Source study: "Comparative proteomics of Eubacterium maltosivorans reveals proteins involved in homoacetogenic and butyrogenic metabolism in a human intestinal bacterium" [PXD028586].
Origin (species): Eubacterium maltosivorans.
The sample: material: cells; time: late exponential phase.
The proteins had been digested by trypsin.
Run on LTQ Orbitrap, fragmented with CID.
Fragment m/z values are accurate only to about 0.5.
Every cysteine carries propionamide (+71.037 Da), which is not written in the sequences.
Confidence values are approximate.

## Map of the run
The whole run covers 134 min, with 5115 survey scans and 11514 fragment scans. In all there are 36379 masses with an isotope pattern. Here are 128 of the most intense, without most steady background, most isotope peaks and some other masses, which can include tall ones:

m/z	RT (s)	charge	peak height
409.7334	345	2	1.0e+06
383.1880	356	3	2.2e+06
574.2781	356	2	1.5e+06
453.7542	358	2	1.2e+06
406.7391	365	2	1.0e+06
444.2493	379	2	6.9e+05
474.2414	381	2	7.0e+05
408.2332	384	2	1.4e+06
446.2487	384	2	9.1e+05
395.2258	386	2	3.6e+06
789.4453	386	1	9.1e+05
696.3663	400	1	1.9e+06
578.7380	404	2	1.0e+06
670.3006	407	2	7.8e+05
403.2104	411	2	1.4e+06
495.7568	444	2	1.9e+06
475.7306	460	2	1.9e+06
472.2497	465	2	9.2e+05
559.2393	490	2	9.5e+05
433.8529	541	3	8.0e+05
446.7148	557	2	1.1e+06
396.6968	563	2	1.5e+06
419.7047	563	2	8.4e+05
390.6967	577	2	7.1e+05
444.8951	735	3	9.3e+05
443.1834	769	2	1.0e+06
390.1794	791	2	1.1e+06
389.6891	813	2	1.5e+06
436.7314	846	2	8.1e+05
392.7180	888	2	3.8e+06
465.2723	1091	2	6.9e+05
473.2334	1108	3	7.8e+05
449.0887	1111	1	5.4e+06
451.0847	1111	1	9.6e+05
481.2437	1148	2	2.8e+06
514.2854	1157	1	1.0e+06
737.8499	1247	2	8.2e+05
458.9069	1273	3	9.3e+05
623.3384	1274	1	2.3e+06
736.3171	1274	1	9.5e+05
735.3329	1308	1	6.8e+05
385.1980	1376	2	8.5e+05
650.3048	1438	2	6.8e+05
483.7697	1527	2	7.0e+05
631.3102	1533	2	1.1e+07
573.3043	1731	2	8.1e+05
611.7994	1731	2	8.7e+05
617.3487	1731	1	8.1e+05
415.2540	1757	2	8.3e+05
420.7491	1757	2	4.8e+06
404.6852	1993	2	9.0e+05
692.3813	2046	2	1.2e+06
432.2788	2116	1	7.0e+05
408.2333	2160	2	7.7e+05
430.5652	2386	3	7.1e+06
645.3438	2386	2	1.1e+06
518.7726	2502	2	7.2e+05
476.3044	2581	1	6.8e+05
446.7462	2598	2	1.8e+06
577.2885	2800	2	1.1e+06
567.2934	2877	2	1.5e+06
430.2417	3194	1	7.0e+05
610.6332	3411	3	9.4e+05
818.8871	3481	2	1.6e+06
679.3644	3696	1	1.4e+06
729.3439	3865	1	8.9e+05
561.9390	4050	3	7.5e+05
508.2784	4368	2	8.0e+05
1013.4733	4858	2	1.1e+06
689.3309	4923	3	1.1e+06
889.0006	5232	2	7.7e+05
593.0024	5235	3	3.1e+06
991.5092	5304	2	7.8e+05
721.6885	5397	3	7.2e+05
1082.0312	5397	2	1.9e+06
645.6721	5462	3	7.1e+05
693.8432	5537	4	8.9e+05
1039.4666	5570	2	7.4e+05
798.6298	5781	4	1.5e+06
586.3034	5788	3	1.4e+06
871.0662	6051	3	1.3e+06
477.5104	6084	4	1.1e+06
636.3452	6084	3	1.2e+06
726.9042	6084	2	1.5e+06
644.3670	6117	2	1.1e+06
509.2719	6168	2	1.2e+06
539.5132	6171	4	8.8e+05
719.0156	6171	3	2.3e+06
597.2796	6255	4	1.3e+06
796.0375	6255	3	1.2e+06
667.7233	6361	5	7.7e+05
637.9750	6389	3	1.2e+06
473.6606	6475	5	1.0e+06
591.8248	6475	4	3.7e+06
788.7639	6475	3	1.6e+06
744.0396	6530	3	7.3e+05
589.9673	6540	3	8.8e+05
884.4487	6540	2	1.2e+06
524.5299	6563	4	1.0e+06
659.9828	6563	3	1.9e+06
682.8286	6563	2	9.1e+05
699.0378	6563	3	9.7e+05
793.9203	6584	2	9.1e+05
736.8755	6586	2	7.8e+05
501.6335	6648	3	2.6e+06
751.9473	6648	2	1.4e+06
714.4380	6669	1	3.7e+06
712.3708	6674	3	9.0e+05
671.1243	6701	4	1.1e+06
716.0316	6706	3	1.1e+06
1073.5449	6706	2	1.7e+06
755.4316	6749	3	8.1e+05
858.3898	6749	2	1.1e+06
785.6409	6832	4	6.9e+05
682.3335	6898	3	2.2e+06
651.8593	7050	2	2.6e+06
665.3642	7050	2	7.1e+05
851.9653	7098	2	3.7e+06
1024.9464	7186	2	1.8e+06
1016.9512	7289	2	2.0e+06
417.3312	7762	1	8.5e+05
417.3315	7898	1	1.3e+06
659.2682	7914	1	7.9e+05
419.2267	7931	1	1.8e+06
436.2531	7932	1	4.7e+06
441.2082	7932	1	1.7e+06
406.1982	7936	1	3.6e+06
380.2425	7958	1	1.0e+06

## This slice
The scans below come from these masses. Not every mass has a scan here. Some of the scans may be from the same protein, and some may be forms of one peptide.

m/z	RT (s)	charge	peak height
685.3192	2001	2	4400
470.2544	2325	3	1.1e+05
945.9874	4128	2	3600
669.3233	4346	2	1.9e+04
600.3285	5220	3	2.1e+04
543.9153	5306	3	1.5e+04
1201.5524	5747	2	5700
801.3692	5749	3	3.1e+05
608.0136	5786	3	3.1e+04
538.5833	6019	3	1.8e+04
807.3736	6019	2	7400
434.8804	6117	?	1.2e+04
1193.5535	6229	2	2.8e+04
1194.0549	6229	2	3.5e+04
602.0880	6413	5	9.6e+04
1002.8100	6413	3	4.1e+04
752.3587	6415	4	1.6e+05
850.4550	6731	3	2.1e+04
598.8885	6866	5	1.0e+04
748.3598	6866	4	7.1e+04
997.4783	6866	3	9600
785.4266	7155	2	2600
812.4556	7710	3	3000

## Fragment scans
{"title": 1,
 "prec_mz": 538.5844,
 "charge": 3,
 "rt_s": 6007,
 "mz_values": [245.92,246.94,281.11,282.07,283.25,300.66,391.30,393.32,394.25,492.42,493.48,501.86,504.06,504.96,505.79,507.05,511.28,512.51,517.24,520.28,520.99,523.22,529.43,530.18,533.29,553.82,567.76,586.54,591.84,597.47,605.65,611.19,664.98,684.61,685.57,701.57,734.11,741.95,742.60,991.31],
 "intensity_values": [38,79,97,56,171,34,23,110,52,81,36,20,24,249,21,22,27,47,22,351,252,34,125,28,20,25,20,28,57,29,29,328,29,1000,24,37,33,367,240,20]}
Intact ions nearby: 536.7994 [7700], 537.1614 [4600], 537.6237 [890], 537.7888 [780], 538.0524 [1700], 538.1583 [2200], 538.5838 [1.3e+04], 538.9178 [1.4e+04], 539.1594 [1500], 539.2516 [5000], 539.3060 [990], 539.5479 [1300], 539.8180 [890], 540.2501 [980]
Possible sequences:
#1 MDFYGHEELVFAR	almost certain, 99%
Fragment matches: 393.32 -> y3, 492.42 -> y4, 493.48 -> y4 M+1, 520.28 -> y9-18^2, 529.43 -> y9^2, 605.65 -> y5, 611.19 -> y10^2 or b10^2, 684.61 -> y11^2, 741.95 -> y12^2

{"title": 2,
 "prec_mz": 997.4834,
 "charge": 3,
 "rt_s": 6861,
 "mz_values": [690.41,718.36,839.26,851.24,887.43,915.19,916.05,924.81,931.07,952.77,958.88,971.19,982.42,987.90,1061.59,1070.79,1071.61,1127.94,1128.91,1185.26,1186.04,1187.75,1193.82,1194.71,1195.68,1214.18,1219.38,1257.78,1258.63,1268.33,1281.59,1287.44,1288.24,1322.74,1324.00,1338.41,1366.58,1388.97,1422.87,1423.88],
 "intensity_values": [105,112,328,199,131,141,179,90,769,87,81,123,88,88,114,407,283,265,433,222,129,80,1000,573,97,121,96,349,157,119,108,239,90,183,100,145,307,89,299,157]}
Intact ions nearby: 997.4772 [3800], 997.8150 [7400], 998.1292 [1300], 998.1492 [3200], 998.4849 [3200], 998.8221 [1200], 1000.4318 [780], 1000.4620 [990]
Possible sequences:
#1 SIFEKMDFYGHEELVFARDEETGLK	highly likely, 90%
Fragment matches: 718.36 -> b6-18, 851.24 -> b7, 887.43 -> y15^2, 931.07 -> y23^3, 1070.79 -> y18^2, 1127.94 -> y19^2, 1193.82 -> y20^2, 1257.78 -> y21^2, 1287.44 -> b21^2, 1366.58 -> b23^2, 1422.87 -> b24^2

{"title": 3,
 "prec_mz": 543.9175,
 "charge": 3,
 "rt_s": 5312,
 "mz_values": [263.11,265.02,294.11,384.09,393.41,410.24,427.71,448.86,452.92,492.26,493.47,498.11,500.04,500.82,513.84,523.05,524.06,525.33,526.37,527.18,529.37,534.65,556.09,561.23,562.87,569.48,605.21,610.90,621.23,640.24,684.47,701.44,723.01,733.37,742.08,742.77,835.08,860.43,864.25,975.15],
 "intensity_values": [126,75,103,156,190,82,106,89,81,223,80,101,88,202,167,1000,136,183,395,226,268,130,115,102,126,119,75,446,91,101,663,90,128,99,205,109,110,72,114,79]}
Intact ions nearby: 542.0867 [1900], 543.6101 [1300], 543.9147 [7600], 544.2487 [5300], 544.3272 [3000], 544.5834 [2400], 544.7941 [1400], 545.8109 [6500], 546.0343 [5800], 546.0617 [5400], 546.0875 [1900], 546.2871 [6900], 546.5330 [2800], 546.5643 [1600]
Relative to scan 1, the neutral mass is about 16.00 Da heavier. The peaks in common include that scan's y3, y4, y5, y9^2, y11^2 and y12^2.
Possible sequences:
#1 M(+15.99)DFYGHEELVFAR	almost certain, 99%
Fragment matches: 263.11 -> b2, 384.09 -> b6^2, 393.41 -> y3, 410.24 -> b3, 448.86 -> b7^2, 492.26 -> y4, 500.82 -> y8^2, 529.37 -> y9^2, 605.21 -> y5, 610.90 -> y10^2, 684.47 -> y11^2, 742.08 -> y12^2

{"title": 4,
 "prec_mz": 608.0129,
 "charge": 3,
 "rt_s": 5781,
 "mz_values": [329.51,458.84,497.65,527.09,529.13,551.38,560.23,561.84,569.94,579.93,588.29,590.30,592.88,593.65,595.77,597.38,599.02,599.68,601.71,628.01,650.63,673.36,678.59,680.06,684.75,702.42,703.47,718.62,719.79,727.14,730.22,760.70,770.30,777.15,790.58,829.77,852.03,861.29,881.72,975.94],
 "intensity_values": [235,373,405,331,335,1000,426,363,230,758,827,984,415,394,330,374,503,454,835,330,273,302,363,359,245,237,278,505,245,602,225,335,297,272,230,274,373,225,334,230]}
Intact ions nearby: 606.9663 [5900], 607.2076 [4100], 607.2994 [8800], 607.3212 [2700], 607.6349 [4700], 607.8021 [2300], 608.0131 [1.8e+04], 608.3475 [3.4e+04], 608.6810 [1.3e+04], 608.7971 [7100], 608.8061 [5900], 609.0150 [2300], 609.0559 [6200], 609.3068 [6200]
Possible sequences: unidentified

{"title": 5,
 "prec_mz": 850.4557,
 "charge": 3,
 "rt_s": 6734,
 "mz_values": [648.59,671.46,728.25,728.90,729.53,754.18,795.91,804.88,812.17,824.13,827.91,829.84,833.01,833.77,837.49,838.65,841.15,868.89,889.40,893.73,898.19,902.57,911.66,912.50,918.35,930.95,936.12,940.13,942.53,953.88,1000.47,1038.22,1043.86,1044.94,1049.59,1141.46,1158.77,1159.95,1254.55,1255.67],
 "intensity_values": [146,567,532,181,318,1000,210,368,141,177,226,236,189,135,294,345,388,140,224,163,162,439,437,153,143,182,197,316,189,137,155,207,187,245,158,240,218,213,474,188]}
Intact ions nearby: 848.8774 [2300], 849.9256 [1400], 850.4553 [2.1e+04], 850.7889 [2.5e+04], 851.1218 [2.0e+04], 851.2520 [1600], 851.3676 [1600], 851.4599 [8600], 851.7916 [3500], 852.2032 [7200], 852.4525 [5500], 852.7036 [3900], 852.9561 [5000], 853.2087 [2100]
Possible sequences:
#1 DEETGLKAIIAIHDTTLGPALGGTR	highly likely, 90%
Fragment matches: 648.59 -> y13^2, 671.46 -> y7, 728.25 -> y8, 754.18 -> b14^2, 804.88 -> b15^2, 812.17 -> y24^3, 841.15 -> y9, 889.40 -> y18^2, 902.57 -> b17-18^2, 911.66 -> b17^2, 930.95 -> b18-18^2, 940.13 -> b18^2, 942.53 -> y10, 1038.22 -> y21^2, 1141.46 -> b11, 1254.55 -> b12, 1255.67 -> b12 M+1

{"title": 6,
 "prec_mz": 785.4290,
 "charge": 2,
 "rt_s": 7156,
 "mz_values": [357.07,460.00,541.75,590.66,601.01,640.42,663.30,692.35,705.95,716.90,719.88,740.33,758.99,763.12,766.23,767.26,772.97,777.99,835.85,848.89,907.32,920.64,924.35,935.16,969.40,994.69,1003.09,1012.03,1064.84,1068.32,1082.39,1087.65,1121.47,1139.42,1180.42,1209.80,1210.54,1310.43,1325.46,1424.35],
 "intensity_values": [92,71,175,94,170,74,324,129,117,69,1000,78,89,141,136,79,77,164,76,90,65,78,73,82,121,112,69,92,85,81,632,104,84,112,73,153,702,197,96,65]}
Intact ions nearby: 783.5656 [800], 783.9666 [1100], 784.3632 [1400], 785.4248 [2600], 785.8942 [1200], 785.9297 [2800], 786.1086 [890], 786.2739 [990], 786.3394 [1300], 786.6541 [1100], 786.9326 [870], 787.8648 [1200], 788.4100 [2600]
Possible sequences:
#1 GIQDNIEKAIGADIL	highly likely, 90%
Fragment matches: 541.75 -> b10^2, 601.01 -> y6, 663.30 -> b13^2, 719.88 -> b14^2, 969.40 -> b9, 1082.39 -> b10, 1121.47 -> b11-18, 1139.42 -> b11, 1210.54 -> b12, 1325.46 -> b13

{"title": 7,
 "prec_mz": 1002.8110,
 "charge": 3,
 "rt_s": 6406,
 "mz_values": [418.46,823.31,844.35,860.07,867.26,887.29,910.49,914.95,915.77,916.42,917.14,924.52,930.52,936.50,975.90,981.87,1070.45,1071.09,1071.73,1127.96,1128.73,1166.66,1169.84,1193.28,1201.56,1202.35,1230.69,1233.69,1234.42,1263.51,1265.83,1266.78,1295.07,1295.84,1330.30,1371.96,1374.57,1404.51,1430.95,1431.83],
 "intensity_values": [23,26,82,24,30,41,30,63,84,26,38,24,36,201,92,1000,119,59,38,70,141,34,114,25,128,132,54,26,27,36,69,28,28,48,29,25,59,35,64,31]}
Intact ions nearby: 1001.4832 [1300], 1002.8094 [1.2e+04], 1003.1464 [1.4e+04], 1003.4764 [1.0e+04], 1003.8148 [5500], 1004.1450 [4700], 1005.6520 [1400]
Against scan 2, the neutral mass is about 15.98 Da heavier. Recurring here: scan 2's y18^2 and y19^2. Shifted by that mass, divided by the ion's charge: that scan's b7 to 867.26, b21^2 to 1295.07, b24^2 to 1430.95, y20^2 to 1201.56, y21^2 to 1265.83.
Possible sequences:
#1 SIFEKM(+15.99)DFYGHEELVFARDEETGLK	almost certain, 99%
Fragment matches: 418.46 -> y4, 844.35 -> y21^3, 867.26 -> b7, 915.77 -> y16^2, 936.50 -> y23^3, 1070.45 -> y18^2, 1127.96 -> y19^2, 1201.56 -> y20^2, 1230.69 -> b20^2, 1234.42 -> b10, 1265.83 -> y21^2, 1295.07 -> b21^2, 1330.30 -> y22^2, 1430.95 -> b24^2

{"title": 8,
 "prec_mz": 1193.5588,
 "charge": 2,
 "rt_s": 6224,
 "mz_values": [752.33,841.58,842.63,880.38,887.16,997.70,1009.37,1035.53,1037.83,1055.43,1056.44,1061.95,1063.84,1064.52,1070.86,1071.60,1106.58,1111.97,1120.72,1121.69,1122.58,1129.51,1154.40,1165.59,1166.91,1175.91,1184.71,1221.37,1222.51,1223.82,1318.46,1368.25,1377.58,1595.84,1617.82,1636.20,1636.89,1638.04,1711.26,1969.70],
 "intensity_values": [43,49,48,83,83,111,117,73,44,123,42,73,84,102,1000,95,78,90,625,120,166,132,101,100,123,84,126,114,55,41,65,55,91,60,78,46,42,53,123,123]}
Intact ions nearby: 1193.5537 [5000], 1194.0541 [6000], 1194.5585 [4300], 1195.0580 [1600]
Compared with scan 2, the neutral mass is about 604.33 Da lighter. Recurring here: scan 2's y15^2 and y18^2. Moved by the same mass, divided by the ion's charge: that scan's b24^2 to 1120.72 (b19^2 here).
Possible sequences:
#1 MDFYGHEELVFARDEETGLK	almost certain, 99%
Fragment matches: 880.38 -> b7, 887.16 -> y15^2, 1009.37 -> b8, 1035.53 -> b17^2, 1070.86 -> y18^2, 1120.72 -> b19^2, 1122.58 -> b9, 1165.59 -> y10, 1184.71 -> parent-18^2, 1221.37 -> b10, 1222.51 -> b10 M+1, 1377.58 -> y12, 1595.84 -> b13, 1617.82 -> y14-18

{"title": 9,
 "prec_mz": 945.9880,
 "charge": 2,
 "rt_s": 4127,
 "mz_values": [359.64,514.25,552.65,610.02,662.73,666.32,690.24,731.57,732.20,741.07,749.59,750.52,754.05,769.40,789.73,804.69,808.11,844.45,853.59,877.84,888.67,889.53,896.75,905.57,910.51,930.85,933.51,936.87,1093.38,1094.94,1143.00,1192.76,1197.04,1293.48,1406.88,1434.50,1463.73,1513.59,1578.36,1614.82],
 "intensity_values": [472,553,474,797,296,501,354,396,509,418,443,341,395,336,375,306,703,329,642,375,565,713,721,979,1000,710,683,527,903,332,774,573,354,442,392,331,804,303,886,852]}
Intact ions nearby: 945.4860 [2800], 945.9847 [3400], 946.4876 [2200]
Possible sequences: unknown

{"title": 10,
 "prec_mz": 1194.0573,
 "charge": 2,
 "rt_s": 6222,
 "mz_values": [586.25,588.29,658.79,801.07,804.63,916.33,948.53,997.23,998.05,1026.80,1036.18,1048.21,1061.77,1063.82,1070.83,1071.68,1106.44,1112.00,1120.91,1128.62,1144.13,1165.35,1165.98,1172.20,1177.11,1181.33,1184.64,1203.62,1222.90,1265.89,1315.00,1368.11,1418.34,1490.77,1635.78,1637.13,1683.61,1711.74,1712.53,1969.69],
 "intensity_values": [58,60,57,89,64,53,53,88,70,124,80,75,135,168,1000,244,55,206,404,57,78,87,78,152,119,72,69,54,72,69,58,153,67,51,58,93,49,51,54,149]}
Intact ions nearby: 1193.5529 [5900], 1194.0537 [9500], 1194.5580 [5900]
Possible sequences:
#1 MDFYGHEELVFARDEETGLK at M+1	highly likely, 85%
Fragment matches: 586.25 -> a5, 997.23 -> y17^2, 1026.80 -> b17-17^2 or b17-18^2, 1061.77 -> y18-18^2 or y18-17^2, 1063.82 -> b18^2, 1070.83 -> y18^2, 1120.91 -> b19^2, 1165.35 -> y10, 1635.78 -> y14

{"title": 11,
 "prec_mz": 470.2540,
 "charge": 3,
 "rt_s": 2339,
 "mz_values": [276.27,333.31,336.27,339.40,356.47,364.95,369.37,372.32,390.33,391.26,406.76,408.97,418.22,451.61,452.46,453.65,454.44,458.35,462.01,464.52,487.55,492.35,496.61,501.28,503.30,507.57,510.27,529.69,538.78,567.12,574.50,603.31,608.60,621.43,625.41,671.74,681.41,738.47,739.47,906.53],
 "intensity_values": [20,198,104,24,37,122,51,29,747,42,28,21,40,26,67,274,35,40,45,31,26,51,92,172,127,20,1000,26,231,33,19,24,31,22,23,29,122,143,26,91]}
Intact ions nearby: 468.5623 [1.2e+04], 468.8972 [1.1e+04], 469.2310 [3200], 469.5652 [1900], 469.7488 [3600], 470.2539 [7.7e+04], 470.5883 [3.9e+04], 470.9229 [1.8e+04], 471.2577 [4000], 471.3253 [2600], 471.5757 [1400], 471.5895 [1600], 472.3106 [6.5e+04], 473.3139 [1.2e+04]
Possible sequences:
#1 IHDTTLGPALGGTR	almost certain, 99%
Fragment matches: 276.27 -> y2, 333.31 -> y3, 336.27 -> y7^2, 364.95 -> y8^2, 372.32 -> y4-18, 390.33 -> y4, 391.26 -> y4 M+1, 418.22 -> b8^2, 453.65 -> b9^2, 501.28 -> b10-18^2, 503.30 -> y5, 510.27 -> b10^2, 538.78 -> b11^2, 574.50 -> y6, 681.41 -> b6, 738.47 -> b7, 739.47 -> b7 M+1, 906.53 -> b9

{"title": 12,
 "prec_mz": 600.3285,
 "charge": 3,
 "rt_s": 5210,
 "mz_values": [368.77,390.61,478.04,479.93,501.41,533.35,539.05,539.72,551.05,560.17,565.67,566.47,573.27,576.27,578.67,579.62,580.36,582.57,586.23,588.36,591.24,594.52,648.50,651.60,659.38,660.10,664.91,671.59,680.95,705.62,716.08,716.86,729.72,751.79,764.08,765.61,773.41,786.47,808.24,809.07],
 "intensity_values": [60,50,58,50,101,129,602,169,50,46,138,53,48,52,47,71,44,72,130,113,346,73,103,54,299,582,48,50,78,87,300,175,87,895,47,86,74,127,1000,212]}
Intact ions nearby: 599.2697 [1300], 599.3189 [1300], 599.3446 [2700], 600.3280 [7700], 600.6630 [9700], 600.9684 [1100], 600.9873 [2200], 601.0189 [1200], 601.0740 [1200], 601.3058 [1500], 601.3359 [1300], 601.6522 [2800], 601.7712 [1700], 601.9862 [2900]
Possible sequences:
#1 AIIAIHDTTLGPALGGTR with a sodium ion in place of a proton (+21.982 Da) (unlocalised)	highly likely, 90%
Fragment matches: 479.93 -> b9^2, 501.41 -> y15^3, 539.05 -> y16^3, 591.24 -> y12^2, 659.38 -> y13^2, 705.62 -> b14^2, 716.08 -> y14^2, 751.79 -> y15^2, 808.24 -> y16^2

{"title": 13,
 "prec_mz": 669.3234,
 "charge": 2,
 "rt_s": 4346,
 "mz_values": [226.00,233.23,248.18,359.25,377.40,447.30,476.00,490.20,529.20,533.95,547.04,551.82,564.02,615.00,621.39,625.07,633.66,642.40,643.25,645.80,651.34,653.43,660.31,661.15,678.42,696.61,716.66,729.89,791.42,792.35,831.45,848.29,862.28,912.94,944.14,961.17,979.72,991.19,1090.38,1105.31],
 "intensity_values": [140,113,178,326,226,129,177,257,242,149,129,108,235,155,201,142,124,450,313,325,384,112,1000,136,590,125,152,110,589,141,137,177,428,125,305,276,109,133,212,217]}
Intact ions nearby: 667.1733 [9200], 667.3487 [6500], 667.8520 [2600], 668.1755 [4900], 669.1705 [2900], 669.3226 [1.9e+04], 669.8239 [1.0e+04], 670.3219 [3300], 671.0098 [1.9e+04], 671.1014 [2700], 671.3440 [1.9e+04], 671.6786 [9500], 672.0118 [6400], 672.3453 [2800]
Possible sequences:
#1 MTNEALGMIETK	almost certain, 99%
Fragment matches: 233.23 -> b2, 248.18 -> y2, 476.00 -> b4, 490.20 -> y4, 529.20 -> b5-18, 547.04 -> b5, 621.39 -> y5, 678.42 -> y6, 791.42 -> y7, 792.35 -> y7 M+1, 848.29 -> b8, 862.28 -> y8, 991.19 -> y9, 1090.38 -> b10, 1105.31 -> y10

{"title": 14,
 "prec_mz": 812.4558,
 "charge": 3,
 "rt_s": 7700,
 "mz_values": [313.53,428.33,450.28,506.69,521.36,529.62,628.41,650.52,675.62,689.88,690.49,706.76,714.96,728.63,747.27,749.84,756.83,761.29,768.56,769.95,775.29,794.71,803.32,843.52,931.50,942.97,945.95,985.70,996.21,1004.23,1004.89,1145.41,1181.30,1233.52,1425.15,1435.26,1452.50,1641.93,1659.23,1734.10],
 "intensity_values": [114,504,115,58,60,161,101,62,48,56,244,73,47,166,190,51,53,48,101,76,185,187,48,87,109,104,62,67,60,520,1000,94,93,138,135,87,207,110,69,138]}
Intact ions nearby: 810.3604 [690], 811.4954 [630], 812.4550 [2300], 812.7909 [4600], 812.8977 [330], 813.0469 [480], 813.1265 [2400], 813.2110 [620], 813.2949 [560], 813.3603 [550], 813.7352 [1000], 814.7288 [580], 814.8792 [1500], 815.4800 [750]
Possible sequences:
#1 LGANEAPPAIVSIFLGDQLTPALK	about even, 60%
Fragment matches: 428.33 -> y4, 529.62 -> y5, 843.52 -> y16^2, 1004.89 -> b20^2, 1145.41 -> b23^2

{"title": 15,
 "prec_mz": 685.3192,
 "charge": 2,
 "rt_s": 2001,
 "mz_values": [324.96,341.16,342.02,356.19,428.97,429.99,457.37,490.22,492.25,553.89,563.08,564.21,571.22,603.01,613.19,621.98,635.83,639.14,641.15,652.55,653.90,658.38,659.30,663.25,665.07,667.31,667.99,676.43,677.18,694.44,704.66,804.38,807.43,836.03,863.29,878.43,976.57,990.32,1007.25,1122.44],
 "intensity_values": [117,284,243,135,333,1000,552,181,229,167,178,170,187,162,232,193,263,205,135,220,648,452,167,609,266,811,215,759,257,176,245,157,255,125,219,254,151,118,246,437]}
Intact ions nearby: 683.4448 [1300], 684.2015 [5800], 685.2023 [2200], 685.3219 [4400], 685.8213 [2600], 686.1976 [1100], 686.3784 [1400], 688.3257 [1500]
Possible sequences:
#1 M(+15.99)TNEALGM(+15.99)IETK	almost certain, 99%
Fragment matches: 490.22 -> y4, 492.25 -> b4, 563.08 -> b5, 658.38 -> b6-18, 676.43 -> parent-18^2, 694.44 -> y6, 807.43 -> y7, 863.29 -> b8-17, 878.43 -> y8, 1007.25 -> y9, 1122.44 -> b10

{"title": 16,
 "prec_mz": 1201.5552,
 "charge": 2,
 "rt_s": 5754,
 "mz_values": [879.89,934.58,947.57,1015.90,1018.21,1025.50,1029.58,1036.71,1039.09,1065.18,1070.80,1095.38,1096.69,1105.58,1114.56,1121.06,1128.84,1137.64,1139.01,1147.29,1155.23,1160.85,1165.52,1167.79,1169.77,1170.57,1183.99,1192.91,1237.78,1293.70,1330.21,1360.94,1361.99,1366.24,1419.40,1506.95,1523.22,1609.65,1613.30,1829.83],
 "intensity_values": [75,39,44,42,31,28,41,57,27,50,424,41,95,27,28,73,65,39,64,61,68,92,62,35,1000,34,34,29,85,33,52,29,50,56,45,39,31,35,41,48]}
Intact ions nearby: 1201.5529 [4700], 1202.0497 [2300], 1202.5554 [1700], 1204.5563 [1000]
Relative to scan 8, this peptide measures about 15.99 Da heavier. Recurring here: scan 8's y10 and y18^2. Moved by the same mass: that scan's b8 to 1025.50, b10 to 1237.78.
Possible sequences:
#1 M(+15.99)DFYGHEELVFARDEETGLK	highly likely, 90%
Fragment matches: 947.57 -> y8, 1025.50 -> b8, 1070.80 -> y18^2, 1165.52 -> y10, 1237.78 -> b10, 1506.95 -> y13, 1829.83 -> y16

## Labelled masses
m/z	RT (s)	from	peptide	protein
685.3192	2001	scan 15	M(+15.99)TNEALGM(+15.99)IETK	pduA
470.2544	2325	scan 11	IHDTTLGPALGGTR	Glu/Leu/Phe/Val dehydrogenase (A0A4P9CF56)
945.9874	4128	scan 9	no label	-
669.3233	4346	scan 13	MTNEALGMIETK	pduA
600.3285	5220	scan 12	AIIAIHDTTLGPALGGTR with a sodium ion in place of a proton (+21.982 Da); the site is not settled	Glu/Leu/Phe/Val dehydrogenase (A0A4P9CF56)
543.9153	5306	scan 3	M(+15.99)DFYGHEELVFAR	Glu/Leu/Phe/Val dehydrogenase (A0A4P9CF56)
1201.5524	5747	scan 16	M(+15.99)DFYGHEELVFARDEETGLK	Glu/Leu/Phe/Val dehydrogenase (A0A4P9CF56)
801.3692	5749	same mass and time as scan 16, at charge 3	M(+15.99)DFYGHEELVFARDEETGLK	Glu/Leu/Phe/Val dehydrogenase (A0A4P9CF56)
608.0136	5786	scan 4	no label	-
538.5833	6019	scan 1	MDFYGHEELVFAR	Glu/Leu/Phe/Val dehydrogenase (A0A4P9CF56)
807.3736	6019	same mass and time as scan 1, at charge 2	MDFYGHEELVFAR	Glu/Leu/Phe/Val dehydrogenase (A0A4P9CF56)
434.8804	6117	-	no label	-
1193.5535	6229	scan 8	MDFYGHEELVFARDEETGLK	Glu/Leu/Phe/Val dehydrogenase (A0A4P9CF56)
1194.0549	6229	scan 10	MDFYGHEELVFARDEETGLK at M+1	Glu/Leu/Phe/Val dehydrogenase (A0A4P9CF56)
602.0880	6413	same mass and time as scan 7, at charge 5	SIFEKM(+15.99)DFYGHEELVFARDEETGLK	Glu/Leu/Phe/Val dehydrogenase (A0A4P9CF56)
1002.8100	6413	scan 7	SIFEKM(+15.99)DFYGHEELVFARDEETGLK	Glu/Leu/Phe/Val dehydrogenase (A0A4P9CF56)
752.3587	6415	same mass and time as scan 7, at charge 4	SIFEKM(+15.99)DFYGHEELVFARDEETGLK	Glu/Leu/Phe/Val dehydrogenase (A0A4P9CF56)
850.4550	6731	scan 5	DEETGLKAIIAIHDTTLGPALGGTR	Glu/Leu/Phe/Val dehydrogenase (A0A4P9CF56)
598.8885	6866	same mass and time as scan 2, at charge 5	SIFEKMDFYGHEELVFARDEETGLK	Glu/Leu/Phe/Val dehydrogenase (A0A4P9CF56)
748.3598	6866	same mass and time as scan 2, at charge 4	SIFEKMDFYGHEELVFARDEETGLK	Glu/Leu/Phe/Val dehydrogenase (A0A4P9CF56)
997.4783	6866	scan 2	SIFEKMDFYGHEELVFARDEETGLK	Glu/Leu/Phe/Val dehydrogenase (A0A4P9CF56)
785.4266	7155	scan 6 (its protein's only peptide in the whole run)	GIQDNIEKAIGADIL	V-type ATP synthase subunit F (A0A4P9C4R3) (rests on one peptide)
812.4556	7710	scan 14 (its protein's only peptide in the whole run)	LGANEAPPAIVSIFLGDQLTPALK (uncertain)	Glutamine synthetase type III (A0A4P9C8H7), if the peptide is right (rests on one peptide)

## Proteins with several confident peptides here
- Scans 1, 2, 3, 5, 7, 8, 10, 11, 12 and 16: 6 peptides of Glu/Leu/Phe/Val dehydrogenase (CPZ25_019405, A0A4P9CF56). These scans cover residues 2-44 of its 347 residues.